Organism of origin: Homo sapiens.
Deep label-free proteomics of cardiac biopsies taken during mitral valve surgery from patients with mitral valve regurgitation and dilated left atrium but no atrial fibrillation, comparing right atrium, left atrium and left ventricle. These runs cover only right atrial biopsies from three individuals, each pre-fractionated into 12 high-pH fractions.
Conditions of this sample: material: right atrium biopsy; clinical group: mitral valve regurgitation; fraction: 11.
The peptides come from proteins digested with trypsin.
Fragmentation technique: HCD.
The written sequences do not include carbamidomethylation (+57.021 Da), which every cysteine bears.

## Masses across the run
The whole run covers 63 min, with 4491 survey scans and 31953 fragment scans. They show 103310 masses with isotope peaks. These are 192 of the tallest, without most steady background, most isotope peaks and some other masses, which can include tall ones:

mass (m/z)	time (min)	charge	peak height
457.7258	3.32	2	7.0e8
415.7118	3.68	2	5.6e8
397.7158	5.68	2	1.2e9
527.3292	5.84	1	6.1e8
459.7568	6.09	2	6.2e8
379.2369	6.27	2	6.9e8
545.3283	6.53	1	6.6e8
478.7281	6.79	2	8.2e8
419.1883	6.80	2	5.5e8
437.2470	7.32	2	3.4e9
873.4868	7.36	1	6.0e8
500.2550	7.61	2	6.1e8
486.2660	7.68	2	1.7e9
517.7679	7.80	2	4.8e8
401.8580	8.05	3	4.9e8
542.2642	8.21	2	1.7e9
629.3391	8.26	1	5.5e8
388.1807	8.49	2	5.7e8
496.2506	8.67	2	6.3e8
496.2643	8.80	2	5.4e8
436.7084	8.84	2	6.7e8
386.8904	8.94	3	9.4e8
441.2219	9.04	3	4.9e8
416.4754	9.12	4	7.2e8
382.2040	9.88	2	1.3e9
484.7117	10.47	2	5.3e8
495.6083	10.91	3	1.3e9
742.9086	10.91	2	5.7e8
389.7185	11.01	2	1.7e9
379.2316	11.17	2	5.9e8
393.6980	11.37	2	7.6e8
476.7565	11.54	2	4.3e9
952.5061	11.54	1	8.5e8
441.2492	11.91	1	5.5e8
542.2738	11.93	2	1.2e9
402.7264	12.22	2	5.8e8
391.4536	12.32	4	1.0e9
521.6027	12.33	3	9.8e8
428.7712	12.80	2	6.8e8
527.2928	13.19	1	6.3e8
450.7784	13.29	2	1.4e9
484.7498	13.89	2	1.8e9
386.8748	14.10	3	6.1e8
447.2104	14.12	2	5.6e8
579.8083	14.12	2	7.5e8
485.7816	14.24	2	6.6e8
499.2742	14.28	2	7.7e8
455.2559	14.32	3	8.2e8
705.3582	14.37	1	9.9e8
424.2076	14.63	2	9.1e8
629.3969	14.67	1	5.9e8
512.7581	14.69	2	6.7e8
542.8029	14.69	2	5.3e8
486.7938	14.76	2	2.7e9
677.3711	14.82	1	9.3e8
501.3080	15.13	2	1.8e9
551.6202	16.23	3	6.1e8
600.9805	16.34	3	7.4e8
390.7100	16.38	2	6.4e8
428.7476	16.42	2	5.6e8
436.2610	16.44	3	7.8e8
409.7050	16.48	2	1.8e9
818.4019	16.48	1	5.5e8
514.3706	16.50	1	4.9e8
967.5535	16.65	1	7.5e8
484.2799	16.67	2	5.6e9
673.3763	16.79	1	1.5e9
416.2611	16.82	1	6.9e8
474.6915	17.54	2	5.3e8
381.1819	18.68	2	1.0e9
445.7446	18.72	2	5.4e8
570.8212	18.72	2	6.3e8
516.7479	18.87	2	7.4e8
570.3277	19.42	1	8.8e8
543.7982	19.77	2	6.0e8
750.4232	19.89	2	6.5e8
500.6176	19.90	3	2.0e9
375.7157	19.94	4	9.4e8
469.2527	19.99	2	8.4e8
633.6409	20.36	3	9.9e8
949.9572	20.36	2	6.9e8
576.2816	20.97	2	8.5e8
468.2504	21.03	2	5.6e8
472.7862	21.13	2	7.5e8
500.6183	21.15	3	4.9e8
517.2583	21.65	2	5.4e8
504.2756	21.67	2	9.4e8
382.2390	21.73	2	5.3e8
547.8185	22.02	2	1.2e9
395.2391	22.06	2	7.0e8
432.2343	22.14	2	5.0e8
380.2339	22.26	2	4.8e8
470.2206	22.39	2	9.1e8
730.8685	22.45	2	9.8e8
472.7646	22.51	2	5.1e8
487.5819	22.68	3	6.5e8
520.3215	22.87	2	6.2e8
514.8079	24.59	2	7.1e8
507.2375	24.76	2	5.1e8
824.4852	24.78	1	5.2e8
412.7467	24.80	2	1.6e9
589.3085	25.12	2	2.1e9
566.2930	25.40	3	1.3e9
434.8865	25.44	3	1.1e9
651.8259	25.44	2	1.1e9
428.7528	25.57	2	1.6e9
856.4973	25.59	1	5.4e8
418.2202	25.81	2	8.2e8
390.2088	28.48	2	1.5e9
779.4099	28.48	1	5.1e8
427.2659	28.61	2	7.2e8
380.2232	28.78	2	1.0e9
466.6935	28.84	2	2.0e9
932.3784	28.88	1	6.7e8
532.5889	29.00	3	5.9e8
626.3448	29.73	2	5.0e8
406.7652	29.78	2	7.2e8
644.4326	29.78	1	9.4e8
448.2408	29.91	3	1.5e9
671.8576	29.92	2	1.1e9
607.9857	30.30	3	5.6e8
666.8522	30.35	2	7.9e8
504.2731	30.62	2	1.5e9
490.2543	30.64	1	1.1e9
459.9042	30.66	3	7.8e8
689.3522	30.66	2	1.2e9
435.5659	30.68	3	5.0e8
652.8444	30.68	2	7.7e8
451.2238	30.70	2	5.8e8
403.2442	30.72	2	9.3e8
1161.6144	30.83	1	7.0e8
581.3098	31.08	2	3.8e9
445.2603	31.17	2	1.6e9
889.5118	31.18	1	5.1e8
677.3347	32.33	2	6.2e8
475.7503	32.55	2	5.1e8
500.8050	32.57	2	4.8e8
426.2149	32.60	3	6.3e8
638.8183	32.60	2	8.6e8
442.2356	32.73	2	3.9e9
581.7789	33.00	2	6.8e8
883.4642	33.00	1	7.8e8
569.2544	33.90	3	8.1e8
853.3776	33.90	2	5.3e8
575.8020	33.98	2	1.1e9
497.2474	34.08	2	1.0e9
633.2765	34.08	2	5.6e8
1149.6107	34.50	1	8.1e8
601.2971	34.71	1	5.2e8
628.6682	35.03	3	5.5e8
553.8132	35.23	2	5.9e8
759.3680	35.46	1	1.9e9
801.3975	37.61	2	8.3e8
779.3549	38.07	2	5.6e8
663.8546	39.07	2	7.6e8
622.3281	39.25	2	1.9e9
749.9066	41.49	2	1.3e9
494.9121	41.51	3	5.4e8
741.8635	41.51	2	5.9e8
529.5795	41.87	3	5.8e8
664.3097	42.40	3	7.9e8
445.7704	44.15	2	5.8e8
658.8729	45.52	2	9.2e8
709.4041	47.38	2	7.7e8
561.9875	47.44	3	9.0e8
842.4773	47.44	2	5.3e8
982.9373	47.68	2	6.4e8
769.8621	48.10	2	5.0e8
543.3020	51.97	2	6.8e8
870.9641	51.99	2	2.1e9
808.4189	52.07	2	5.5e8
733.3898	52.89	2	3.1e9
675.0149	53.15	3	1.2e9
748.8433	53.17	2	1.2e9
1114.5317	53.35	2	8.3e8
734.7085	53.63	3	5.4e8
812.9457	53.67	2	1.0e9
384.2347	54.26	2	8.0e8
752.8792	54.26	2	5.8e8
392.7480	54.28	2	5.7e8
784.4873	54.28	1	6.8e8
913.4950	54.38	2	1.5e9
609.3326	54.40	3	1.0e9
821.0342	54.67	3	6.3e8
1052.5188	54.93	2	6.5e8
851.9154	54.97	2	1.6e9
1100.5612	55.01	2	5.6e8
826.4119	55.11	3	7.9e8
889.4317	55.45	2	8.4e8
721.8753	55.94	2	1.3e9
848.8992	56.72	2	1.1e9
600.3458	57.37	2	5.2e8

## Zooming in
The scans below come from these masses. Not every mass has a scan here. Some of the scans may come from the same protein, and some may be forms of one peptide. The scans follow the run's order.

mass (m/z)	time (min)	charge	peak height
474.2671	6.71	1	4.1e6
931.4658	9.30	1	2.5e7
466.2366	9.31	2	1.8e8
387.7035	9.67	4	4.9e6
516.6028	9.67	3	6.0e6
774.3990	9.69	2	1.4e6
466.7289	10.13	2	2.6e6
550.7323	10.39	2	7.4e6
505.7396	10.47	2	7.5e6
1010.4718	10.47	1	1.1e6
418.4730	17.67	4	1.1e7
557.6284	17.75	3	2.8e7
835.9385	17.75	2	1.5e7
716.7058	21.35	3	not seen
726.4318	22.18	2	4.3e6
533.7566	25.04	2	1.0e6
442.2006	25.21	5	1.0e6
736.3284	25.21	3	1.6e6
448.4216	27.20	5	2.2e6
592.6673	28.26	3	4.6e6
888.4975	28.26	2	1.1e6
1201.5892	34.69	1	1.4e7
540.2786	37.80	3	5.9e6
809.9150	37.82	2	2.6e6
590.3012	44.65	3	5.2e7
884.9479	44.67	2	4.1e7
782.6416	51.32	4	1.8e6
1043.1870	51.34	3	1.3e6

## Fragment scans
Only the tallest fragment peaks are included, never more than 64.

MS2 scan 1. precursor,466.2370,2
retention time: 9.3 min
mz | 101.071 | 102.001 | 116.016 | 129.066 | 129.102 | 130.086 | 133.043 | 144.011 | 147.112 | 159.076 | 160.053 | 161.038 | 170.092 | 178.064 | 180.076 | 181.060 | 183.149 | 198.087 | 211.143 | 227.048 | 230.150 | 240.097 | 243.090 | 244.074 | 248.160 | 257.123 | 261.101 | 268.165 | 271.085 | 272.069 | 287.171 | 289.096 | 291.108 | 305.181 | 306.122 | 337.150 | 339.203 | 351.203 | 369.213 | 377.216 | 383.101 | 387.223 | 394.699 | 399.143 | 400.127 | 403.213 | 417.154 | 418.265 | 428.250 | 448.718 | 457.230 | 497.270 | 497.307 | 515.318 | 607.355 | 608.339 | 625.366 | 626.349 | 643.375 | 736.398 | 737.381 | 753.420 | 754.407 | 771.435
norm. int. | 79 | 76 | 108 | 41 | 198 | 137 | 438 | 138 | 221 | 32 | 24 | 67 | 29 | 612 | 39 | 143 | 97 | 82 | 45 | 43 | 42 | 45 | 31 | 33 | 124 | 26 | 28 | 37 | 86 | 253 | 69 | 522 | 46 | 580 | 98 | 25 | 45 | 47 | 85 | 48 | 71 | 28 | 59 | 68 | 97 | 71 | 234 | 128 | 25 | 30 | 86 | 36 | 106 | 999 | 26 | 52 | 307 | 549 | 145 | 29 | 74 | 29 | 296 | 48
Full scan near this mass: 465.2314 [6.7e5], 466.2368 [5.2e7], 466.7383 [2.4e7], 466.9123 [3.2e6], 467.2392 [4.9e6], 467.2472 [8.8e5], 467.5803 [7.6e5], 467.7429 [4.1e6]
Labelled peaks: 147.11: y1 +K, 248.16: y2 +T, 305.18: y3 +G, 418.27: y4 +I, 515.32: y5 +P, 643.38: y6 +Q, 771.44: y7 +Q, 289.10: b2 +CQ, 417.15: b3 +Q, 129.10: y1-H2O, 130.09: y1-NH3, 230.15: y2-H2O, 287.17: y3-H2O, 497.31: y5-H2O, 625.37: y6-H2O, 626.35: y6-NH3, 753.42: y7-H2O, 754.41: y7-NH3, 377.22: y7-H2O 2+, 271.09: b2-H2O, 272.07: b2-NH3, 399.14: b3-H2O, 400.13: b3-NH3, 133.04: a1, 261.10: a2, 457.23: prec-H2O 2+, 159.08: int. GT, 183.15: int. PI-CO, 211.14: int. PI, 257.12: int. QQ, 268.17: int. PIG, 339.20: int. QPI, 369.21: int. PIGT, 101.07: imm. Q
Peptide call: CQQPIGTK (prob. 99%)
From: Four and a half LIM domains protein 2 (FHL2, Q14192)

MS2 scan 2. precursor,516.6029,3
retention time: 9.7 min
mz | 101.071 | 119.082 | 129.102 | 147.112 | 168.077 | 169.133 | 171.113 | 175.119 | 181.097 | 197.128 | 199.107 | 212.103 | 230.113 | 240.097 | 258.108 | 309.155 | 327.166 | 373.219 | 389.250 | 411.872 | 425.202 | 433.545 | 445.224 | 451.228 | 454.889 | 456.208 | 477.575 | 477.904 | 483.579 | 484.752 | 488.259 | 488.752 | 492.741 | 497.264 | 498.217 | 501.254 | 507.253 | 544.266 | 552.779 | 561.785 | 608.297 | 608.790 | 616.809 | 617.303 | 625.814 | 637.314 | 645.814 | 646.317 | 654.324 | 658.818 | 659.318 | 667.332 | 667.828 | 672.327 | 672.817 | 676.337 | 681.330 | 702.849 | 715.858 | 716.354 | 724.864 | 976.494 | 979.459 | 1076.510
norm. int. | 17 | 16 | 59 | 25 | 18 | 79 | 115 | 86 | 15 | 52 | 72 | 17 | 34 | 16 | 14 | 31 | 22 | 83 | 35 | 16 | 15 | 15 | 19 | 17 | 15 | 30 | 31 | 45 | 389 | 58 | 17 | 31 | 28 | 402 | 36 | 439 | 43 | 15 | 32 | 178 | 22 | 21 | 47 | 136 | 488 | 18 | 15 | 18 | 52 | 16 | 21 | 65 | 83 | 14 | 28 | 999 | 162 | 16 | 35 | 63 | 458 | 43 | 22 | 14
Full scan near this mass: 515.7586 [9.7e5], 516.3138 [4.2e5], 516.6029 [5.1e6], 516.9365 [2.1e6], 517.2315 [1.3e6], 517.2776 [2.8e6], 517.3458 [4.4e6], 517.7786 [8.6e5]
Labelled peaks: 175.12: y1 +R, 373.22: y3 +PT, 497.26: y8 2+, 561.79: y9 2+ +E, 625.81: y10 2+ +Q, 676.34: y11 2+ +T, 451.23: y11 3+, 724.86: y12 2+ +P, 483.58: y12 3+, 197.13: b2 +VP, 976.49: y8-NH3, 488.26: y8-H2O 2+, 488.75: y8-NH3 2+, 552.78: y9-H2O 2+, 616.81: y10-H2O 2+, 617.30: y10-NH3 2+, 667.33: y11-H2O 2+, 667.83: y11-NH3 2+, 715.86: y12-H2O 2+, 716.35: y12-NH3 2+, 169.13: a2, 171.11: int. PT-CO, 181.10: int. PT-H2O, 199.11: int. PT, 212.10: int. TQ-H2O, 230.11: int. TQ, 240.10: int. QE-H2O, 258.11: int. QE, 309.16: int. PTQ-H2O, 327.17: int. PTQ, 456.21: int. PTQE, 101.07: imm. Q
Peptide call: VPTQEPTHREPTR (prob. 99%)
From: KN motif and ankyrin repeat domain-containing protein 2 (KANK2, Q63ZY3)

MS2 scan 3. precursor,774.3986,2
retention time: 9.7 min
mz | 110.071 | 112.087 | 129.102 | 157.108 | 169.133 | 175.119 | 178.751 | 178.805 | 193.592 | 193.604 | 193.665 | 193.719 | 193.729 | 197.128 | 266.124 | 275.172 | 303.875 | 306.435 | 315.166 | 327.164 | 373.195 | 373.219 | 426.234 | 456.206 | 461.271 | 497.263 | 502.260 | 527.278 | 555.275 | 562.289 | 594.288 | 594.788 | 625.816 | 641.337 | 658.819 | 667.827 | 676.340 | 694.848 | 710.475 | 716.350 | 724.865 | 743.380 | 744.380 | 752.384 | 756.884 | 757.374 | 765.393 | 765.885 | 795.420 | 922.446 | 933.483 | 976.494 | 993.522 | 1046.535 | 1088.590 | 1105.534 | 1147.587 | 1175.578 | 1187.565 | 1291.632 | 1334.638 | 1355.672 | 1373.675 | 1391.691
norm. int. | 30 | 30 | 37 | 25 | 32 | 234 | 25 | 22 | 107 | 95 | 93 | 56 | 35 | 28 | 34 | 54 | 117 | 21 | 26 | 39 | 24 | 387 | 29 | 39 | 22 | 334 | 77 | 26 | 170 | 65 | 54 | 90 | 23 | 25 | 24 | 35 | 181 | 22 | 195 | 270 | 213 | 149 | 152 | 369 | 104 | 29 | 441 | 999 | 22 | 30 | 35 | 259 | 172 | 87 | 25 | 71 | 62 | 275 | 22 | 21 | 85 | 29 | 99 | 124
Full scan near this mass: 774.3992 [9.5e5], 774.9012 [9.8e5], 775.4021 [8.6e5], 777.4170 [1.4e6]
The same neutral mass as scan 2, in a different charge state and at about the same time. Shared peaks include scan 2's b2, y1, y3, y8 2+, y10 2+, y11 2+ and y12 2+.
Labelled peaks: 175.12: y1 +R, 373.22: y3 +PT, 502.26: y4 +E, 795.42: y6 +HR, 993.52: y8 +PT, 497.26: y8 2+, 625.82: y10 2+ +QE, 676.34: y11 2+ +T, 724.87: y12 2+ +P, 197.13: b2 +VP, 426.23: b4 +TQ, 555.28: b5 +E, 1046.54: b9, 1175.58: b10 +E, 1373.68: b12 +PT, 157.11: y1-H2O, 641.34: y5-NH3, 976.49: y8-NH3, 1105.53: y9-NH3, 1334.64: y11-NH3, 667.83: y11-NH3 2+, 716.35: y12-NH3 2+, 1355.67: b12-H2O, 169.13: a2, 527.28: a5, 1147.59: a10, 765.39: prec-H2O 2+, 765.89: prec-NH3 2+, 327.16: int. PTQ, 456.21: int. PTQE, 110.07: imm. H, 112.09: imm. R-NH3
Peptide call: VPTQEPTHREPTR (prob. 99%)
From: KN motif and ankyrin repeat domain-containing protein 2 (KANK2, Q63ZY3)

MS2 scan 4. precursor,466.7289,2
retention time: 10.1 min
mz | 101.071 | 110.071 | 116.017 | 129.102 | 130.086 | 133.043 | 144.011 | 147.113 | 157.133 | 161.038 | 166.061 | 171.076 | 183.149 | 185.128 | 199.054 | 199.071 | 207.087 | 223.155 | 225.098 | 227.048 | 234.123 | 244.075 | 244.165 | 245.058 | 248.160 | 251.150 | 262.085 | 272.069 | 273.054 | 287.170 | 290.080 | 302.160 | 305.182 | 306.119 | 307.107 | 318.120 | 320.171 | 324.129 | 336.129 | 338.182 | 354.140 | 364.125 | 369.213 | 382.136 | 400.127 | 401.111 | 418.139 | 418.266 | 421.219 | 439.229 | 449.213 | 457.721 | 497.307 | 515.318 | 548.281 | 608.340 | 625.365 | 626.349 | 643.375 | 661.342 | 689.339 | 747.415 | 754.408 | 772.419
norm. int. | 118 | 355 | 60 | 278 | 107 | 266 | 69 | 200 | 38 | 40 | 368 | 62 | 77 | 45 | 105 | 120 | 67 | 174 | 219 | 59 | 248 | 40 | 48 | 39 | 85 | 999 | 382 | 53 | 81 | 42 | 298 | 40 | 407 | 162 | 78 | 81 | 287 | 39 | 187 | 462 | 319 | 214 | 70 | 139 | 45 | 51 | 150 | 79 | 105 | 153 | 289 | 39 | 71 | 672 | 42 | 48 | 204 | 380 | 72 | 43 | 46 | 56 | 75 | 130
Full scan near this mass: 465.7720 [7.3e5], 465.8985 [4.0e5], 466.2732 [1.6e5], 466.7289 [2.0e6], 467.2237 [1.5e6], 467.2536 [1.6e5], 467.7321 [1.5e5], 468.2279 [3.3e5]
Against scan 1, the neutral mass is about 0.98 Da heavier. The peaks in common include scan 1's y1, y2, y3, y4, y5 and y6. Shifted by that mass: scan 1's b2 to 290.08, b3 to 418.14, y7 to 772.42.
Labelled peaks: 147.11: y1 +K, 248.16: y2 +T, 305.18: y3 +G, 418.27: y4 +I, 515.32: y5 +P, 643.38: y6 +Q, 772.42: y7 +Q[Deamidated], 290.08: b2 +CQ[Deamidated], 418.14: b3 +Q, 129.10: y1-H2O, 130.09: y1-NH3, 287.17: y3-H2O, 497.31: y5-H2O, 625.37: y6-H2O, 626.35: y6-NH3, 754.41: y7-H2O, 272.07: b2-H2O, 273.05: b2-NH3, 400.13: b3-H2O, 401.11: b3-NH3, 133.04: a1, 262.09: a2, 457.72: prec-H2O 2+, 369.21: int. PIGT, 101.07: imm. Q
Peptide call: CQ[Deamidated]QPIGTK (prob. 99%)
From: Four and a half LIM domains protein 2 (FHL2, Q14192)

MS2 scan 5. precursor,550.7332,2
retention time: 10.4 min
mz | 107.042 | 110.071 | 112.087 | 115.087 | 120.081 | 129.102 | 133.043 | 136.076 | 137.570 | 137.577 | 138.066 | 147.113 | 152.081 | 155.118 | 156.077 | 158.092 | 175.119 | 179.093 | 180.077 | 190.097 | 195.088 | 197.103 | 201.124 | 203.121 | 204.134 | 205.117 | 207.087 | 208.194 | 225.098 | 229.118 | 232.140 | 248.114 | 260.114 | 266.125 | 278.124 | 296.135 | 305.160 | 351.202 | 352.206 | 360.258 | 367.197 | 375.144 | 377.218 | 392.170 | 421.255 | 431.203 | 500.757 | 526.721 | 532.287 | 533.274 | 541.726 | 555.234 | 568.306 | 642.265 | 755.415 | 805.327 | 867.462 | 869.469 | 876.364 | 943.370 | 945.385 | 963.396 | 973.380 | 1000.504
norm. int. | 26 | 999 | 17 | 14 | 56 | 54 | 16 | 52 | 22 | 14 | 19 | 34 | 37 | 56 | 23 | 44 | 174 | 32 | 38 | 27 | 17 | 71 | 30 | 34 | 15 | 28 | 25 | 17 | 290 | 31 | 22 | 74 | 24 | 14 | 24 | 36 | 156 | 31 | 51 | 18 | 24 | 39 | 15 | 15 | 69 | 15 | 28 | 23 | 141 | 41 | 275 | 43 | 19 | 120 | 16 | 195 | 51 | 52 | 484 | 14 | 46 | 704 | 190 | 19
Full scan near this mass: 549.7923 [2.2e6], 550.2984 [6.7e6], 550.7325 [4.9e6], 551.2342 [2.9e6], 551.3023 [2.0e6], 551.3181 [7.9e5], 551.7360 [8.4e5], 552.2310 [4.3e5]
Labelled peaks: 175.12: y1 +R, 232.14: y2 +G, 392.17: y3 +C, 555.23: y4 +Y, 642.27: y5 +S, 805.33: y6 +Y, 876.36: y7 +A, 963.40: y8 +S, 225.10: b2 +HS, 296.14: b3 +A, 158.09: y1-NH3, 375.14: y3-NH3, 945.39: y8-H2O, 207.09: b2-H2O, 197.10: a2, 541.73: prec-H2O 2+, 110.07: imm. H, 112.09: imm. R-NH3, 133.04: imm. C(cam), 136.08: imm. Y
Peptide call: HSAYSYCGR (prob. 99%)
From: KN motif and ankyrin repeat domain-containing protein 2 (KANK2, Q63ZY3)

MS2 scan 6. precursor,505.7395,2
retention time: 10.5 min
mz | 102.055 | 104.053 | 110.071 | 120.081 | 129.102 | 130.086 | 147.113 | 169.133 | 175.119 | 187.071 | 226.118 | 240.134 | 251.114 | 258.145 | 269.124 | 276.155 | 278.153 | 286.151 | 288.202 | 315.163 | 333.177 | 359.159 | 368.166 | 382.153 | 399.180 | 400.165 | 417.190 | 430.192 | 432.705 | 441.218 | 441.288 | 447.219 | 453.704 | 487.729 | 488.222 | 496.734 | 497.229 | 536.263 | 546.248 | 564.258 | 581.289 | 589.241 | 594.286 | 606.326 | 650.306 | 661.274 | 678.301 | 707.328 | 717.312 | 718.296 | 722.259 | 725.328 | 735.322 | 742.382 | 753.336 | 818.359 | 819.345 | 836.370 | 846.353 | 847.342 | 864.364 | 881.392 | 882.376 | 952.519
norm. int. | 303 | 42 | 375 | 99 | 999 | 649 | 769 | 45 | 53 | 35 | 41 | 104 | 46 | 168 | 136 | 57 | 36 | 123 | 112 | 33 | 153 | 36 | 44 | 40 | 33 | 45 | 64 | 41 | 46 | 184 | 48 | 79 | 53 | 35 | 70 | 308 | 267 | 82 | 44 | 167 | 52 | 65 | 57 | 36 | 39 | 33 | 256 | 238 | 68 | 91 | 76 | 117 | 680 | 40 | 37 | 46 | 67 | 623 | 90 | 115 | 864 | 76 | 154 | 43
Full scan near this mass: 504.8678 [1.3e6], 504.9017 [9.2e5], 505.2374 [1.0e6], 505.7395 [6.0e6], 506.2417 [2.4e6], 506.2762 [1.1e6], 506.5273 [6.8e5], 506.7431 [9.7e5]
Labelled peaks: 147.11: y1 +K, 276.16: y2 +E, 333.18: y3 +G, 447.22: y4 +N, 594.29: y5 +F, 725.33: y6 +M, 441.22: y7 2+ +R, 286.15: b2 +ER, 417.19: b3 +M, 564.26: b4 +F, 678.30: b5 +N, 735.32: b6 +G, 368.17: b6 2+, 864.36: b7 +E, 129.10: y1-H2O, 130.09: y1-NH3, 258.15: y2-H2O, 315.16: y3-H2O, 430.19: y4-NH3, 432.71: y7-NH3 2+, 269.12: b2-NH3, 399.18: b3-H2O, 400.17: b3-NH3, 546.25: b4-H2O, 661.27: b5-NH3, 717.31: b6-H2O, 718.30: b6-NH3, 359.16: b6-H2O 2+, 846.35: b7-H2O, 847.34: b7-NH3, 102.06: a1, 536.26: a4, 650.31: a5, 707.33: a6, 836.37: a7, 496.73: prec-H2O 2+, 497.23: prec-NH3 2+, 187.07: int. GE, 104.05: imm. M, 120.08: imm. F
Peptide call: ERMFNGEK (prob. 99%)
From: Glucose-6-phosphate isomerase (GPI, P06744)

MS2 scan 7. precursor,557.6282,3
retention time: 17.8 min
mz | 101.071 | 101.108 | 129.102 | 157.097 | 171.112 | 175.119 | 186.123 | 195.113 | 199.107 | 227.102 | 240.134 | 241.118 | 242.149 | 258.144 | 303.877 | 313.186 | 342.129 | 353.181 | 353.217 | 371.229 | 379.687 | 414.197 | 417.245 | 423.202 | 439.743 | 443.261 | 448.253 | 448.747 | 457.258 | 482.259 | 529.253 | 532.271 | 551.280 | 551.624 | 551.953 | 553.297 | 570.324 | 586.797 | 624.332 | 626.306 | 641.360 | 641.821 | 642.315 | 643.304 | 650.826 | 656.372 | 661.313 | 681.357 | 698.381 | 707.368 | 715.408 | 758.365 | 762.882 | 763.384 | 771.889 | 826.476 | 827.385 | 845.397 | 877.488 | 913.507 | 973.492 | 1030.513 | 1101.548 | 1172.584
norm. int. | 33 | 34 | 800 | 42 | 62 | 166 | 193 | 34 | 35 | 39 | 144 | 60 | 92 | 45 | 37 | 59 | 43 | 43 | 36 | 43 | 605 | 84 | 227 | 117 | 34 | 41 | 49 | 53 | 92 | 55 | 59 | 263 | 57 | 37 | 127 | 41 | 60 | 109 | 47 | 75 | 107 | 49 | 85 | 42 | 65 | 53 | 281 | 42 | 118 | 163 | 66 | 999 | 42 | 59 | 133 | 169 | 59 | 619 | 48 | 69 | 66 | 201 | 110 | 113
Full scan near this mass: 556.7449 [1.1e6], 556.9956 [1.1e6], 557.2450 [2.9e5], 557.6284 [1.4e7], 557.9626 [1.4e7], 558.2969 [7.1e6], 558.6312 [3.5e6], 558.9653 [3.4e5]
Labelled peaks: 175.12: y1 +R, 417.25: y3 +LE, 532.27: y4 +D, 661.31: y5 +E, 758.37: y6 +P, 379.69: y6 2+, 845.40: y7 +S, 423.20: y7 2+, 973.49: y8 +K, 1030.51: y9 +G, 1101.55: y10 +A, 551.28: y10 2+, 1172.58: y11 +A, 586.80: y11 2+, 650.83: y12 2+ +Q, 707.37: y13 2+ +L, 771.89: y14 2+ +E, 258.14: b2 +KE, 371.23: b3 +L, 570.32: b5 +QA, 641.36: b6 +A, 698.38: b7 +G, 826.48: b8 +K, 913.51: b9 +S, 457.26: b9 2+, 643.30: y5-H2O, 827.39: y7-H2O, 414.20: y7-H2O 2+, 641.82: y12-H2O 2+, 642.32: y12-NH3 2+, 762.88: y14-H2O 2+, 240.13: b2-H2O, 241.12: b2-NH3, 353.22: b3-H2O, 482.26: b4-NH3, 553.30: b5-NH3, 624.33: b6-NH3, 681.36: b7-NH3, 448.25: b9-H2O 2+, 448.75: b9-NH3 2+, 101.11: a1, 551.62: prec-H2O 3+, 551.95: prec-NH3 3+, 186.12: int. GK, 199.11: int. PE-CO, 227.10: int. PE, 242.15: int. LQ, 313.19: int. LQA, 342.13: int. PED, 101.07: imm. Q, 763.38: y14-H2O 2+ M+1
Peptide call: KELQAAGKSPEDLER (prob. 99%)
From: Glucose-6-phosphate isomerase (GPI, P06744)

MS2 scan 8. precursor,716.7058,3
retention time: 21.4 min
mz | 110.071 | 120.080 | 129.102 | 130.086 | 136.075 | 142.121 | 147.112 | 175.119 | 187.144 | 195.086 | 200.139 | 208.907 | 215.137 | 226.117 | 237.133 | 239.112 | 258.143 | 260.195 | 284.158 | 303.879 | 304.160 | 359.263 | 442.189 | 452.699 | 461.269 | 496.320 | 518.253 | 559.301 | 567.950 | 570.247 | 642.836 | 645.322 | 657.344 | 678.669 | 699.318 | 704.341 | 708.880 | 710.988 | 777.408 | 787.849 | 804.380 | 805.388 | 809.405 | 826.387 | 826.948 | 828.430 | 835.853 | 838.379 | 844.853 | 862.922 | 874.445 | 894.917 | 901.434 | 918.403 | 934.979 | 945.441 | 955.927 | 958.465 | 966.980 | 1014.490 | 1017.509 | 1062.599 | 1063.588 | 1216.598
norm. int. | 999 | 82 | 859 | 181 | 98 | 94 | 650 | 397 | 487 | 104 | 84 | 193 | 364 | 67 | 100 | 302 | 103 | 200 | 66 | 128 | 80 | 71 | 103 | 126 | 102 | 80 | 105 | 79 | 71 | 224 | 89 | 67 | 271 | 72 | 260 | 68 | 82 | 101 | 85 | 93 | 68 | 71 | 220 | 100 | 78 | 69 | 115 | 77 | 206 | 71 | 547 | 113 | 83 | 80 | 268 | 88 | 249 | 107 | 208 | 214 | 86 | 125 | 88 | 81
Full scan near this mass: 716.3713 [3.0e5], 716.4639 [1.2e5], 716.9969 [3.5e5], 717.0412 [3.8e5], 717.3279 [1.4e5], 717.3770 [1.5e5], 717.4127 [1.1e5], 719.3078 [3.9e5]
Labelled peaks: 147.11: y1 +K, 260.20: y2 +I, 359.26: y3 +V, 496.32: y4 +H, 1062.60: y9, 809.41: y13 2+, 966.98: y16 2+ +SEV, 1017.51: y17 2+ +T, 678.67: y17 3+, 215.14: b2 +LT, 826.39: b14 2+, 894.92: b15 2+ +H, 129.10: y1-H2O, 130.09: y1-NH3, 777.41: y13-CH4SO 2+, 934.98: y16-CH4SO 2+, 958.47: y16-NH3 2+, 284.16: b3-H2O, 187.14: a2, 704.34: int. PNNQLH, 110.07: imm. H
Peptide call: LTSEVHM[Oxidation]RDPNNQLHVIK picked at isotope +1 (prob. 90%)
From: Trafficking protein particle complex subunit 8 (TRAPPC8, Q9Y2L5)

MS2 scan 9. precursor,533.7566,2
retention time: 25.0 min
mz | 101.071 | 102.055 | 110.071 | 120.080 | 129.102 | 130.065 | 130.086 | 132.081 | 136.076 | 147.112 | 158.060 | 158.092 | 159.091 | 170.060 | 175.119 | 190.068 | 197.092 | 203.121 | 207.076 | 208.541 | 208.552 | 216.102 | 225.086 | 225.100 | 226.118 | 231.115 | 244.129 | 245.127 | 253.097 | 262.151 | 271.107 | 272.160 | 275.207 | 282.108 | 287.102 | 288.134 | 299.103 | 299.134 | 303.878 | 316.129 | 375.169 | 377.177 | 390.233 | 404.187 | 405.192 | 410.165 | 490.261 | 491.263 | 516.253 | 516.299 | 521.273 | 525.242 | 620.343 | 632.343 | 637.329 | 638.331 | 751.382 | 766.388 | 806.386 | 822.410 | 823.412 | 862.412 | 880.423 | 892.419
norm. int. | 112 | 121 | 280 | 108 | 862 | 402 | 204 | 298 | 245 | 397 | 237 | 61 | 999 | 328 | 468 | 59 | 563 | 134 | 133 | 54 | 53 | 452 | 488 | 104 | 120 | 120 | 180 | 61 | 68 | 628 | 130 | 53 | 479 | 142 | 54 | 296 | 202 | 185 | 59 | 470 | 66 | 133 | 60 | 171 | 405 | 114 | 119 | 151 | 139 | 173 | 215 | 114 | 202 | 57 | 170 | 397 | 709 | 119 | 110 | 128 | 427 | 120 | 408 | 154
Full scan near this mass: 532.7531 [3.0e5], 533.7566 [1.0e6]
Labelled peaks: 147.11: y1 +K, 275.21: y2 +K, 390.23: y3 +D, 521.27: y4 +M, 620.34: y5 +V, 751.38: y6 +M, 880.42: y7 +E, 316.13: b2 +WE, 129.10: y1-H2O, 130.09: y1-NH3, 862.41: y7-H2O, 288.13: a2, 525.24: prec-NH3 2+, 375.17: int. MDK, 102.06: imm. E, 159.09: imm. W
Peptide call: WEMVMDKK (prob. 99%)
From: StAR-related lipid transfer protein 7, mitochondrial (STARD7, Q9NQZ5)

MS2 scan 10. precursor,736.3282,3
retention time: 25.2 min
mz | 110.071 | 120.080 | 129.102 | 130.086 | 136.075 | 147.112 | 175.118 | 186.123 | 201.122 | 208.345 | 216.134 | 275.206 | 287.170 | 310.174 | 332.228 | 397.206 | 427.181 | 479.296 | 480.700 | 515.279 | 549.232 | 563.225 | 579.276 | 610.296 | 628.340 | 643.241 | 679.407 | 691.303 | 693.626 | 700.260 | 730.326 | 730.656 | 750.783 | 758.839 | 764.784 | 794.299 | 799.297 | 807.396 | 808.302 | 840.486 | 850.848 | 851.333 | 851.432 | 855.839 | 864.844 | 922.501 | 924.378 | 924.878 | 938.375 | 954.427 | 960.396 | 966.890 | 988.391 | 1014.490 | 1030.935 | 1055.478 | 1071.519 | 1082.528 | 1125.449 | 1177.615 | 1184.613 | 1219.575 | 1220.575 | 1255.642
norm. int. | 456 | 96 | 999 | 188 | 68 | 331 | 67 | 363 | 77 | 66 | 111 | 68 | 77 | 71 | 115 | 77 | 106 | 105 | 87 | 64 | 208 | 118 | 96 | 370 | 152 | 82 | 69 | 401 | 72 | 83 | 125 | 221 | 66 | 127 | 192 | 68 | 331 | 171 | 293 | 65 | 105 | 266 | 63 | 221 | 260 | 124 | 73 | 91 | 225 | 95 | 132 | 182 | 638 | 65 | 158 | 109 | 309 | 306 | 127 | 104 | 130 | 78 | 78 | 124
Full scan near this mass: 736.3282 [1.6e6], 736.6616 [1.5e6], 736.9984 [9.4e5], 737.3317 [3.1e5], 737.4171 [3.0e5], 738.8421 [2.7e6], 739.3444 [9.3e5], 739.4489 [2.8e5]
Labelled peaks: 147.11: y1 +K, 275.21: y2 +K, 332.23: y3 +G, 479.30: y4 +F, 679.41: y6 +SL, 922.50: y8 +NE, 1082.53: y9 +C, 1219.58: y10 +H, 610.30: y10 2+, 758.84: y12 2+ +CH, 691.30: b5, 851.33: b6 +C, 988.39: b7 +H, 1125.45: b8 +H, 563.23: b8 2+, 643.24: b9 2+ +C, 700.26: b10 2+ +N, 764.78: b11 2+ +E, 808.30: b12 2+ +S, 864.84: b13 2+ +L, 938.38: b14 2+ +F, 966.89: b15 2+ +G, 1030.94: b16 2+ +K, 129.10: y1-H2O, 130.09: y1-NH3, 799.30: b12-H2O 2+, 855.84: b13-H2O 2+, 960.40: a7, 730.33: prec-H2O 3+, 730.66: prec-NH3 3+, 186.12: int. GK, 201.12: int. SL, 110.07: imm. H, 120.08: imm. F, 1220.58: y10 M+1
Peptide call: [Acetyl]-TERFDCHHCNESLFGKK (prob. 99%)
From: Four and a half LIM domains protein 2 (FHL2, Q14192)
Looks chimeric with: SKAIGYLNTGYQR, 2+, precursor 735.89. Ions: 175.12: y1, 216.13: b2, 287.17: b3, 851.43: y7, 1014.49: y8, 1071.52: y9, 1255.64: y11

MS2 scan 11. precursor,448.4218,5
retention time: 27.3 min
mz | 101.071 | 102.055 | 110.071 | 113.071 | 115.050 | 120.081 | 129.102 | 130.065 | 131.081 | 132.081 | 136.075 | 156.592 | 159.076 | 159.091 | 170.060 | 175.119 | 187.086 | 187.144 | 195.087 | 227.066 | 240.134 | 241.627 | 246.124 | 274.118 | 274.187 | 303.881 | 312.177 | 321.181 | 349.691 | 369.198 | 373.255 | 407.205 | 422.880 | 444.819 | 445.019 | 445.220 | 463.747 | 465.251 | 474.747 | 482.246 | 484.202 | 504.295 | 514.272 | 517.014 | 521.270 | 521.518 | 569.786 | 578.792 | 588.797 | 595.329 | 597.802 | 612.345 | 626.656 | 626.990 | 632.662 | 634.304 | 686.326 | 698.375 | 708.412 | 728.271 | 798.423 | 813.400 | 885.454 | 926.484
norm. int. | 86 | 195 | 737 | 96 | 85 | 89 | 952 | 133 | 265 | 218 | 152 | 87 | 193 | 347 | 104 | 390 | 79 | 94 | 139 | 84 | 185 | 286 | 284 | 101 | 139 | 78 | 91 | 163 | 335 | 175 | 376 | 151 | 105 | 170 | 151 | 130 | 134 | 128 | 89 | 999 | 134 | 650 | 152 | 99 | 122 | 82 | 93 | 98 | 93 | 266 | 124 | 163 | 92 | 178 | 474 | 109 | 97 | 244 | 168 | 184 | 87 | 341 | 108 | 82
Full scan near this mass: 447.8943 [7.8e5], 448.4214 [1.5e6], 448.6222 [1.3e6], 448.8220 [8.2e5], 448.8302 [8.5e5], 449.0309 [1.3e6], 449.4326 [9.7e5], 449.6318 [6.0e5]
Labelled peaks: nothing assigned
Peptide call: not identified

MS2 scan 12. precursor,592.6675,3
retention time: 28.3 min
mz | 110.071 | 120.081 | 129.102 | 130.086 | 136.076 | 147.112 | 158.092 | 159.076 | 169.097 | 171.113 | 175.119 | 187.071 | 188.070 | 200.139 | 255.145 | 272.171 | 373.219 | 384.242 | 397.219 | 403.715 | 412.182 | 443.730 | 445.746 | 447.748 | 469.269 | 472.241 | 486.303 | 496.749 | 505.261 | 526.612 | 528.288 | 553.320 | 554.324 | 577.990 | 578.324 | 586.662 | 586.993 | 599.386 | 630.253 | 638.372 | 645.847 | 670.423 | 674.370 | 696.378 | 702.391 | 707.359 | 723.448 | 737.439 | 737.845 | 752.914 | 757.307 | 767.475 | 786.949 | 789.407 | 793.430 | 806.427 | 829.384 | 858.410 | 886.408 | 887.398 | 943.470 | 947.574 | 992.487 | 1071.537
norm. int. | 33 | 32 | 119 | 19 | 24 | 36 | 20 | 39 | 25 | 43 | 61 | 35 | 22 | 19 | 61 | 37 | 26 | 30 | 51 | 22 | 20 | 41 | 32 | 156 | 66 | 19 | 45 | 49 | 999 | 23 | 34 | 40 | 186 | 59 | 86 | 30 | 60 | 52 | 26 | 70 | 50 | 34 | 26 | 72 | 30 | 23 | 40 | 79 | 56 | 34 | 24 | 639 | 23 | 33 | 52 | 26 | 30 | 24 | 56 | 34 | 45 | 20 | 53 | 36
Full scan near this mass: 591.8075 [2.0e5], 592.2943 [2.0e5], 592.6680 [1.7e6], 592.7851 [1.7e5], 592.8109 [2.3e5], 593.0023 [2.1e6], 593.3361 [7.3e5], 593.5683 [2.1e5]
Labelled peaks: 175.12: y1 +R, 272.17: y2 +P, 373.22: y3 +T, 486.30: y4 +L, 599.39: y5 +L, 670.42: y6 +A, 767.48: y7 +P, 384.24: y7 2+, 554.32: y15 3+, 187.07: b2 +DA, 447.75: b8 2+, 505.26: b9 2+ +D, 645.85: b12 2+ +PAL, 702.39: b13 2+ +L, 752.91: b14 2+ +T, 158.09: y1-NH3, 255.15: y2-NH3, 786.95: y14-NH3 2+, 806.43: b7-NH3, 403.72: b7-NH3 2+, 992.49: b9-NH3, 496.75: b9-NH3 2+, 159.08: a2, 586.66: prec-H2O 3+, 586.99: prec-NH3 3+, 169.10: int. PA, 171.11: int. AV, 412.18: int. PQAD
Peptide call: DAVRRPQADPALLTPR (prob. 99%)
From: Translation initiation factor IF-2, mitochondrial (MTIF2, P46199)

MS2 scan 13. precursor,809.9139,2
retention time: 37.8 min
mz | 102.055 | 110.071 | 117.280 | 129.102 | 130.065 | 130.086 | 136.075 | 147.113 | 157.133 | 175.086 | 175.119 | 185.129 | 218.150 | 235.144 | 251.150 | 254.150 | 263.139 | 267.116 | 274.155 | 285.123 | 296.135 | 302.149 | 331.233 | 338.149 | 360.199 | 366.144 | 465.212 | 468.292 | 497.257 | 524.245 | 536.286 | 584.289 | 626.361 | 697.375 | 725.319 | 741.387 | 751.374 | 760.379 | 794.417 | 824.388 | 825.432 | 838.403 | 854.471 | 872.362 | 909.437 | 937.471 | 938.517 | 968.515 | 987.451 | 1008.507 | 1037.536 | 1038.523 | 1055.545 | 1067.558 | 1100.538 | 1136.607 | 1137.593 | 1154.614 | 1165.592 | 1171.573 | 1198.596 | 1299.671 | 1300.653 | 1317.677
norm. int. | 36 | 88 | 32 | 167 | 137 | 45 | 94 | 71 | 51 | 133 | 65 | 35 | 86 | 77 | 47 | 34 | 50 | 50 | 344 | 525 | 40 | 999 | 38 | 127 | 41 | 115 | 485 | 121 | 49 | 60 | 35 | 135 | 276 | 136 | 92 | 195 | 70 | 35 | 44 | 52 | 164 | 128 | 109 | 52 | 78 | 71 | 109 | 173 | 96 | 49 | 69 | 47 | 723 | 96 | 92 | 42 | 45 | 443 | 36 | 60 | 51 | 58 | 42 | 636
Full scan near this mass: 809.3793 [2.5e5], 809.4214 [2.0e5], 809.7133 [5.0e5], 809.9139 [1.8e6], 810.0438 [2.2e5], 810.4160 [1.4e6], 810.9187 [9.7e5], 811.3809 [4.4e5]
Labelled peaks: 147.11: y1 +K, 218.15: y2 +A, 331.23: y3 +I, 468.29: y4 +H, 626.36: y6 +GT, 741.39: y7 +D, 854.47: y8 +I, 968.52: y9 +N, 1055.55: y10 +S, 1154.61: y11 +V, 1317.68: y12 +Y, 760.38: y13 2+ +W[Oxidation], 302.15: b2 +VW[Oxidation], 465.21: b3 +Y, 129.10: y1-H2O, 130.09: y1-NH3, 1037.54: y10-H2O, 1038.52: y10-NH3, 1136.61: y11-H2O, 1137.59: y11-NH3, 1299.67: y12-H2O, 1300.65: y12-NH3, 751.37: y13-H2O 2+, 274.16: a2, 157.13: int. IA-CO, 185.13: int. IA, 235.14: int. YV-CO, 251.15: int. HI, 263.14: int. YV, 296.14: int. GTH, 338.15: int. W[Oxidation]Y-CO, 366.14: int. W[Oxidation]Y, 110.07: imm. H, 136.08: imm. Y
Peptide call: VW[Oxidation]YVSNIDGTHIAK (prob. 90%)
From: Glucose-6-phosphate isomerase (GPI, P06744)

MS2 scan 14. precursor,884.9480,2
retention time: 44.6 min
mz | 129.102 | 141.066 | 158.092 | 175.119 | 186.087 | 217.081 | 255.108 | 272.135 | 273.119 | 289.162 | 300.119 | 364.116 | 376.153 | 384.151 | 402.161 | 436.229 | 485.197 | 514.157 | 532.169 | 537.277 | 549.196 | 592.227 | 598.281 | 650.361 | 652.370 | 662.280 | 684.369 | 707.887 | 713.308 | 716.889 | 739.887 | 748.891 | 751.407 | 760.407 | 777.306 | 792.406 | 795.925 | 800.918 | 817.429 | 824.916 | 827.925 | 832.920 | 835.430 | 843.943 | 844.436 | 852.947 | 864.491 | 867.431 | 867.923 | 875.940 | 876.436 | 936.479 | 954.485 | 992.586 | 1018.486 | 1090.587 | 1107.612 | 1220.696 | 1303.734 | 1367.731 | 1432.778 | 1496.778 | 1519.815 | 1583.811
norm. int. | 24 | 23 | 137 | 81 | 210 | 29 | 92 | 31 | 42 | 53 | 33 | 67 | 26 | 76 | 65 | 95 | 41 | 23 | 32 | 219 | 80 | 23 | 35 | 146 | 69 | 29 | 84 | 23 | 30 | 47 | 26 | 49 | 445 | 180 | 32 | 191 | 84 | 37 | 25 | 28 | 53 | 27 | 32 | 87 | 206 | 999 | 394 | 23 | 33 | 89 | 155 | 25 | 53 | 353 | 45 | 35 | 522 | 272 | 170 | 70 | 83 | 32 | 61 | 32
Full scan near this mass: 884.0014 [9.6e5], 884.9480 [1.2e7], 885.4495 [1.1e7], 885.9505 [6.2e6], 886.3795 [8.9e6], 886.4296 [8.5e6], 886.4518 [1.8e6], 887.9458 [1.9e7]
Labelled peaks: 175.12: y1 +R, 289.16: y2 +N, 436.23: y3 +F, 537.28: y4 +T, 650.36: y5 +L, 751.41: y6 +T, 864.49: y7 +L, 992.59: y8 +K, 1107.61: y9 +D, 1220.70: y10 +I, 1367.73: y11 +M[Oxidation], 684.37: y11 2+, 1496.78: y12 +E, 748.89: y12 2+, 1583.81: y13 +S, 792.41: y13 2+, 827.93: y14 2+ +A, 186.09: b2 +NA, 273.12: b3 +S, 402.16: b4 +E, 549.20: b5 +M[Oxidation], 662.28: b6 +I, 777.31: b7 +D, 1018.49: b9 +KL, 272.14: y2-NH3, 1090.59: y9-NH3, 1303.73: y11-CH4SO, 652.37: y11-CH4SO 2+, 1432.78: y12-CH4SO, 716.89: y12-CH4SO 2+, 739.89: y12-H2O 2+, 1519.82: y13-CH4SO, 760.41: y13-CH4SO 2+, 795.93: y14-CH4SO 2+, 255.11: b3-H2O, 384.15: b4-H2O, 485.20: b5-CH4SO, 532.17: b5-NH3, 598.28: b6-CH4SO, 713.31: b7-CH4SO, 954.49: b9-CH4SO, 158.09: a2, 852.95: prec-CH4SO 2+, 875.94: prec-H2O 2+, 876.44: prec-NH3 2+, 217.08: int. SE, 364.12: int. SEM[Oxidation], 376.15: int. M[Oxidation]ID
Peptide call: NASEM[Oxidation]IDKLTLTFNR (prob. 99%)
From: ATP synthase F(1) complex subunit gamma, mitochondrial (ATP5F1C, P36542)

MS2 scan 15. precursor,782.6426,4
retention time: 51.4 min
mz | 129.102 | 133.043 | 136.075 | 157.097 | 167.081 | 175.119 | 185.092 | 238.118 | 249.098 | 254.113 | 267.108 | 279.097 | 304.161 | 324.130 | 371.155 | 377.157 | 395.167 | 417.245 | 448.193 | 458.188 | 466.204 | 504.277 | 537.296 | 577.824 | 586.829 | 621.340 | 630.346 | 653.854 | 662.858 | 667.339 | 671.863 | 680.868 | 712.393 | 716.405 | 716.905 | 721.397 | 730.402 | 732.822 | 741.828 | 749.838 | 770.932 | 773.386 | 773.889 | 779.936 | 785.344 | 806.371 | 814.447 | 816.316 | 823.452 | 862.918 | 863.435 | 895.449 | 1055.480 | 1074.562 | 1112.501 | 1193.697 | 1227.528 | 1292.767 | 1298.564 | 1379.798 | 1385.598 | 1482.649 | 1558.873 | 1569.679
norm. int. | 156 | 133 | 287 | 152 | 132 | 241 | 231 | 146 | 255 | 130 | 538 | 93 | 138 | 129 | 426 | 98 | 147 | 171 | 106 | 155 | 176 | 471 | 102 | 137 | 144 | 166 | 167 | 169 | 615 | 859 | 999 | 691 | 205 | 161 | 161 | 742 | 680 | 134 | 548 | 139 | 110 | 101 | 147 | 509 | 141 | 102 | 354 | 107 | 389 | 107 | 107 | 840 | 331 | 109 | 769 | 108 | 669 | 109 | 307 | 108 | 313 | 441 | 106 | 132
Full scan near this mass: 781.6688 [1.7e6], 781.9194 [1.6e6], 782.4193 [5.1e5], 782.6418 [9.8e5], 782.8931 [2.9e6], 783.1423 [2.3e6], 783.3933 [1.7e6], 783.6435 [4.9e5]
Labelled peaks: 175.12: y1 +R, 304.16: y2 +E, 417.25: y3 +L, 504.28: y4 +S, 667.34: y5 +Y, 895.45: y7 +LD, 1055.48: y8 +C, 1112.50: y9 +G, 1227.53: y10 +D, 1298.56: y11 +A, 1385.60: y12 +S, 1482.65: y13 +P, 741.83: y13 2+, 1569.68: y14 +S, 785.34: y14 2+, 267.11: b2 +EH, 324.13: b3 +G, 395.17: b4 +A, 466.20: b5 +A, 537.30: b11 2+, 586.83: b12 2+ +V, 630.35: b13 2+ +S, 680.87: b14 2+ +T, 730.40: b15 2+ +V, 1558.87: b16 +V, 779.94: b16 2+, 823.45: b17 2+ +S, 732.82: y13-H2O 2+, 249.10: b2-H2O, 377.16: b4-H2O, 448.19: b5-H2O, 577.82: b12-H2O 2+, 621.34: b13-H2O 2+, 671.86: b14-H2O 2+, 721.40: b15-H2O 2+, 770.93: b16-H2O 2+, 814.45: b17-H2O 2+, 157.10: int. SP-CO, 167.08: int. SP-H2O, 185.09: int. SP, 279.10: int. DY, 371.16: int. PSAD, 133.04: imm. C(cam), 136.08: imm. Y
Peptide call: EHGAAGAIRPLVSTVVSPSADGCLDYSLER (prob. 99%)
From: D-ribitol-5-phosphate cytidylyltransferase (CRPPA, A4D126)

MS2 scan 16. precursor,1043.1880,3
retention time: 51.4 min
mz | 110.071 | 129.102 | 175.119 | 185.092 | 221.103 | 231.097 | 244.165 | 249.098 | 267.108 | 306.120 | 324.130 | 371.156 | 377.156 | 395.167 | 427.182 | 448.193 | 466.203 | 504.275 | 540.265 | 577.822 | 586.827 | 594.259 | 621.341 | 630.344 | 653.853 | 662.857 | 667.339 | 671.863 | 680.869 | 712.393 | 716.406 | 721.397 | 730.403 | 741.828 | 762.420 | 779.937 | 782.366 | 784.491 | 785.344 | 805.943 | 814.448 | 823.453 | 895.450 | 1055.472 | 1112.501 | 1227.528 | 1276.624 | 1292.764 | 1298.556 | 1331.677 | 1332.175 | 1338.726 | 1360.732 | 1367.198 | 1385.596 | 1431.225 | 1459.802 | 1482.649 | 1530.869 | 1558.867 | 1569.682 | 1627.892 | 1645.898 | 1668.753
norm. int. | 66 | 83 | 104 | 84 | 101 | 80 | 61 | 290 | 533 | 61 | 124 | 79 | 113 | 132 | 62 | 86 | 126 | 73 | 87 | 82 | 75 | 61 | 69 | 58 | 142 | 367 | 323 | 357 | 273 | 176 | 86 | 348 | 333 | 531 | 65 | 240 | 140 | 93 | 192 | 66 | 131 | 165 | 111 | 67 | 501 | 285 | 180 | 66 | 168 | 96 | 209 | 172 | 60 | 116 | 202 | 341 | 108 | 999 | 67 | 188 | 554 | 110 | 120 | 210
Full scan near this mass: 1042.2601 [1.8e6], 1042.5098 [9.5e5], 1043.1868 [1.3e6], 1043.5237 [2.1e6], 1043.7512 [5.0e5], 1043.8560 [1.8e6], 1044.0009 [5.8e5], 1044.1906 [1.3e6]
The same neutral mass as scan 15, at another charge and at about the same time. Recurring here: that scan's y9, y10, y11, y12, y13, y13 2+, y14 and y14 2+.
Labelled peaks: 175.12: y1 +R, 504.28: y4 +SLE, 667.34: y5 +Y, 782.37: y6 +D, 895.45: y7 +L, 1055.47: y8 +C, 1112.50: y9 +G, 1227.53: y10 +D, 1298.56: y11 +A, 1385.60: y12 +S, 1482.65: y13 +P, 741.83: y13 2+, 1569.68: y14 +S, 785.34: y14 2+, 1668.75: y15 +V, 1331.68: y25 2+, 1367.20: y26 2+ +A, 1431.23: y28 2+ +GA, 267.11: b2 +EH, 324.13: b3 +G, 395.17: b4 +A, 466.20: b5 +A, 594.26: b7 +GA, 586.83: b12 2+, 630.34: b13 2+ +S, 1360.73: b14 +T, 680.87: b14 2+, 1459.80: b15 +V, 730.40: b15 2+, 1558.87: b16 +V, 779.94: b16 2+, 1645.90: b17 +S, 823.45: b17 2+, 249.10: b2-H2O, 306.12: b3-H2O, 377.16: b4-H2O, 448.19: b5-H2O, 577.82: b12-H2O 2+, 621.34: b13-H2O 2+, 671.86: b14-H2O 2+, 721.40: b15-H2O 2+, 1627.89: b17-H2O, 814.45: b17-H2O 2+, 1530.87: a16, 185.09: int. SP, 371.16: int. PSAD, 110.07: imm. H, 1332.18: y25 2+ M+1
Peptide call: EHGAAGAIRPLVSTVVSPSADGCLDYSLER (prob. 99%)
From: D-ribitol-5-phosphate cytidylyltransferase (CRPPA, A4D126)

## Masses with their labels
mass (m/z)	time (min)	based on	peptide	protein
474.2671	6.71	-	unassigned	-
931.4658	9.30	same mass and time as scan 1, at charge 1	CQQPIGTK	FHL2
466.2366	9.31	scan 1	CQQPIGTK	FHL2
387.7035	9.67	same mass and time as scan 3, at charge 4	VPTQEPTHREPTR	KANK2
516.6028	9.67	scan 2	VPTQEPTHREPTR	KANK2
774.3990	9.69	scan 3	VPTQEPTHREPTR	KANK2
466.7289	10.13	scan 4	CQ[Deamidated]QPIGTK	FHL2
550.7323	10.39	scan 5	HSAYSYCGR	KANK2
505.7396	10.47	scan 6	ERMFNGEK	GPI
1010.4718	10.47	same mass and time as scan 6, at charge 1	ERMFNGEK	GPI
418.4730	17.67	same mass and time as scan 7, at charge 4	KELQAAGKSPEDLER	GPI
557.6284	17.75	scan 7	KELQAAGKSPEDLER	GPI
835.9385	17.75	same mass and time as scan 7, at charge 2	KELQAAGKSPEDLER	GPI
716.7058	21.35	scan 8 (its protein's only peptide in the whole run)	LTSEVHM[Oxidation]RDPNNQLHVIK picked at isotope +1	TRAPPC8 (rests on one peptide)
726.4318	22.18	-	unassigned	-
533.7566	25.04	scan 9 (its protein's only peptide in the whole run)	WEMVMDKK	STARD7 (rests on one peptide)
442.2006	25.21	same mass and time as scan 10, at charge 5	[Acetyl]-TERFDCHHCNESLFGKK	FHL2
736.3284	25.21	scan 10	[Acetyl]-TERFDCHHCNESLFGKK	FHL2
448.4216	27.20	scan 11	unassigned	-
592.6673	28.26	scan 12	DAVRRPQADPALLTPR	MTIF2
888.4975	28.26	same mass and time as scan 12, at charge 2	DAVRRPQADPALLTPR	MTIF2
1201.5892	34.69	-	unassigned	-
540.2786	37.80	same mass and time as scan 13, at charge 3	VW[Oxidation]YVSNIDGTHIAK	GPI
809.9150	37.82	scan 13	VW[Oxidation]YVSNIDGTHIAK	GPI
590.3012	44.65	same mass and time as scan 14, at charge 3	NASEM[Oxidation]IDKLTLTFNR	ATP5F1C
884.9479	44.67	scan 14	NASEM[Oxidation]IDKLTLTFNR	ATP5F1C
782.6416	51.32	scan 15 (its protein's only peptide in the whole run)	EHGAAGAIRPLVSTVVSPSADGCLDYSLER	CRPPA (rests on one peptide)
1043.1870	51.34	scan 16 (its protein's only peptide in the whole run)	EHGAAGAIRPLVSTVVSPSADGCLDYSLER	CRPPA (rests on one peptide)

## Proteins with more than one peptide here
- Scans 1, 4 and 10: 2 peptides of Four and a half LIM domains protein 2 (FHL2, Q14192). These scans cover residues 2-18 and 132-139 of its 279 residues.
- Scans 2, 3 and 5: 2 peptides of KN motif and ankyrin repeat domain-containing protein 2 (KANK2, Q63ZY3). These scans cover residues 97-105 and 447-459 of its 851 residues.
- Scans 6, 7 and 13: 3 peptides of Glucose-6-phosphate isomerase (GPI, P06744). These scans cover residues 82-89, 181-194 and 447-461 of its 558 residues.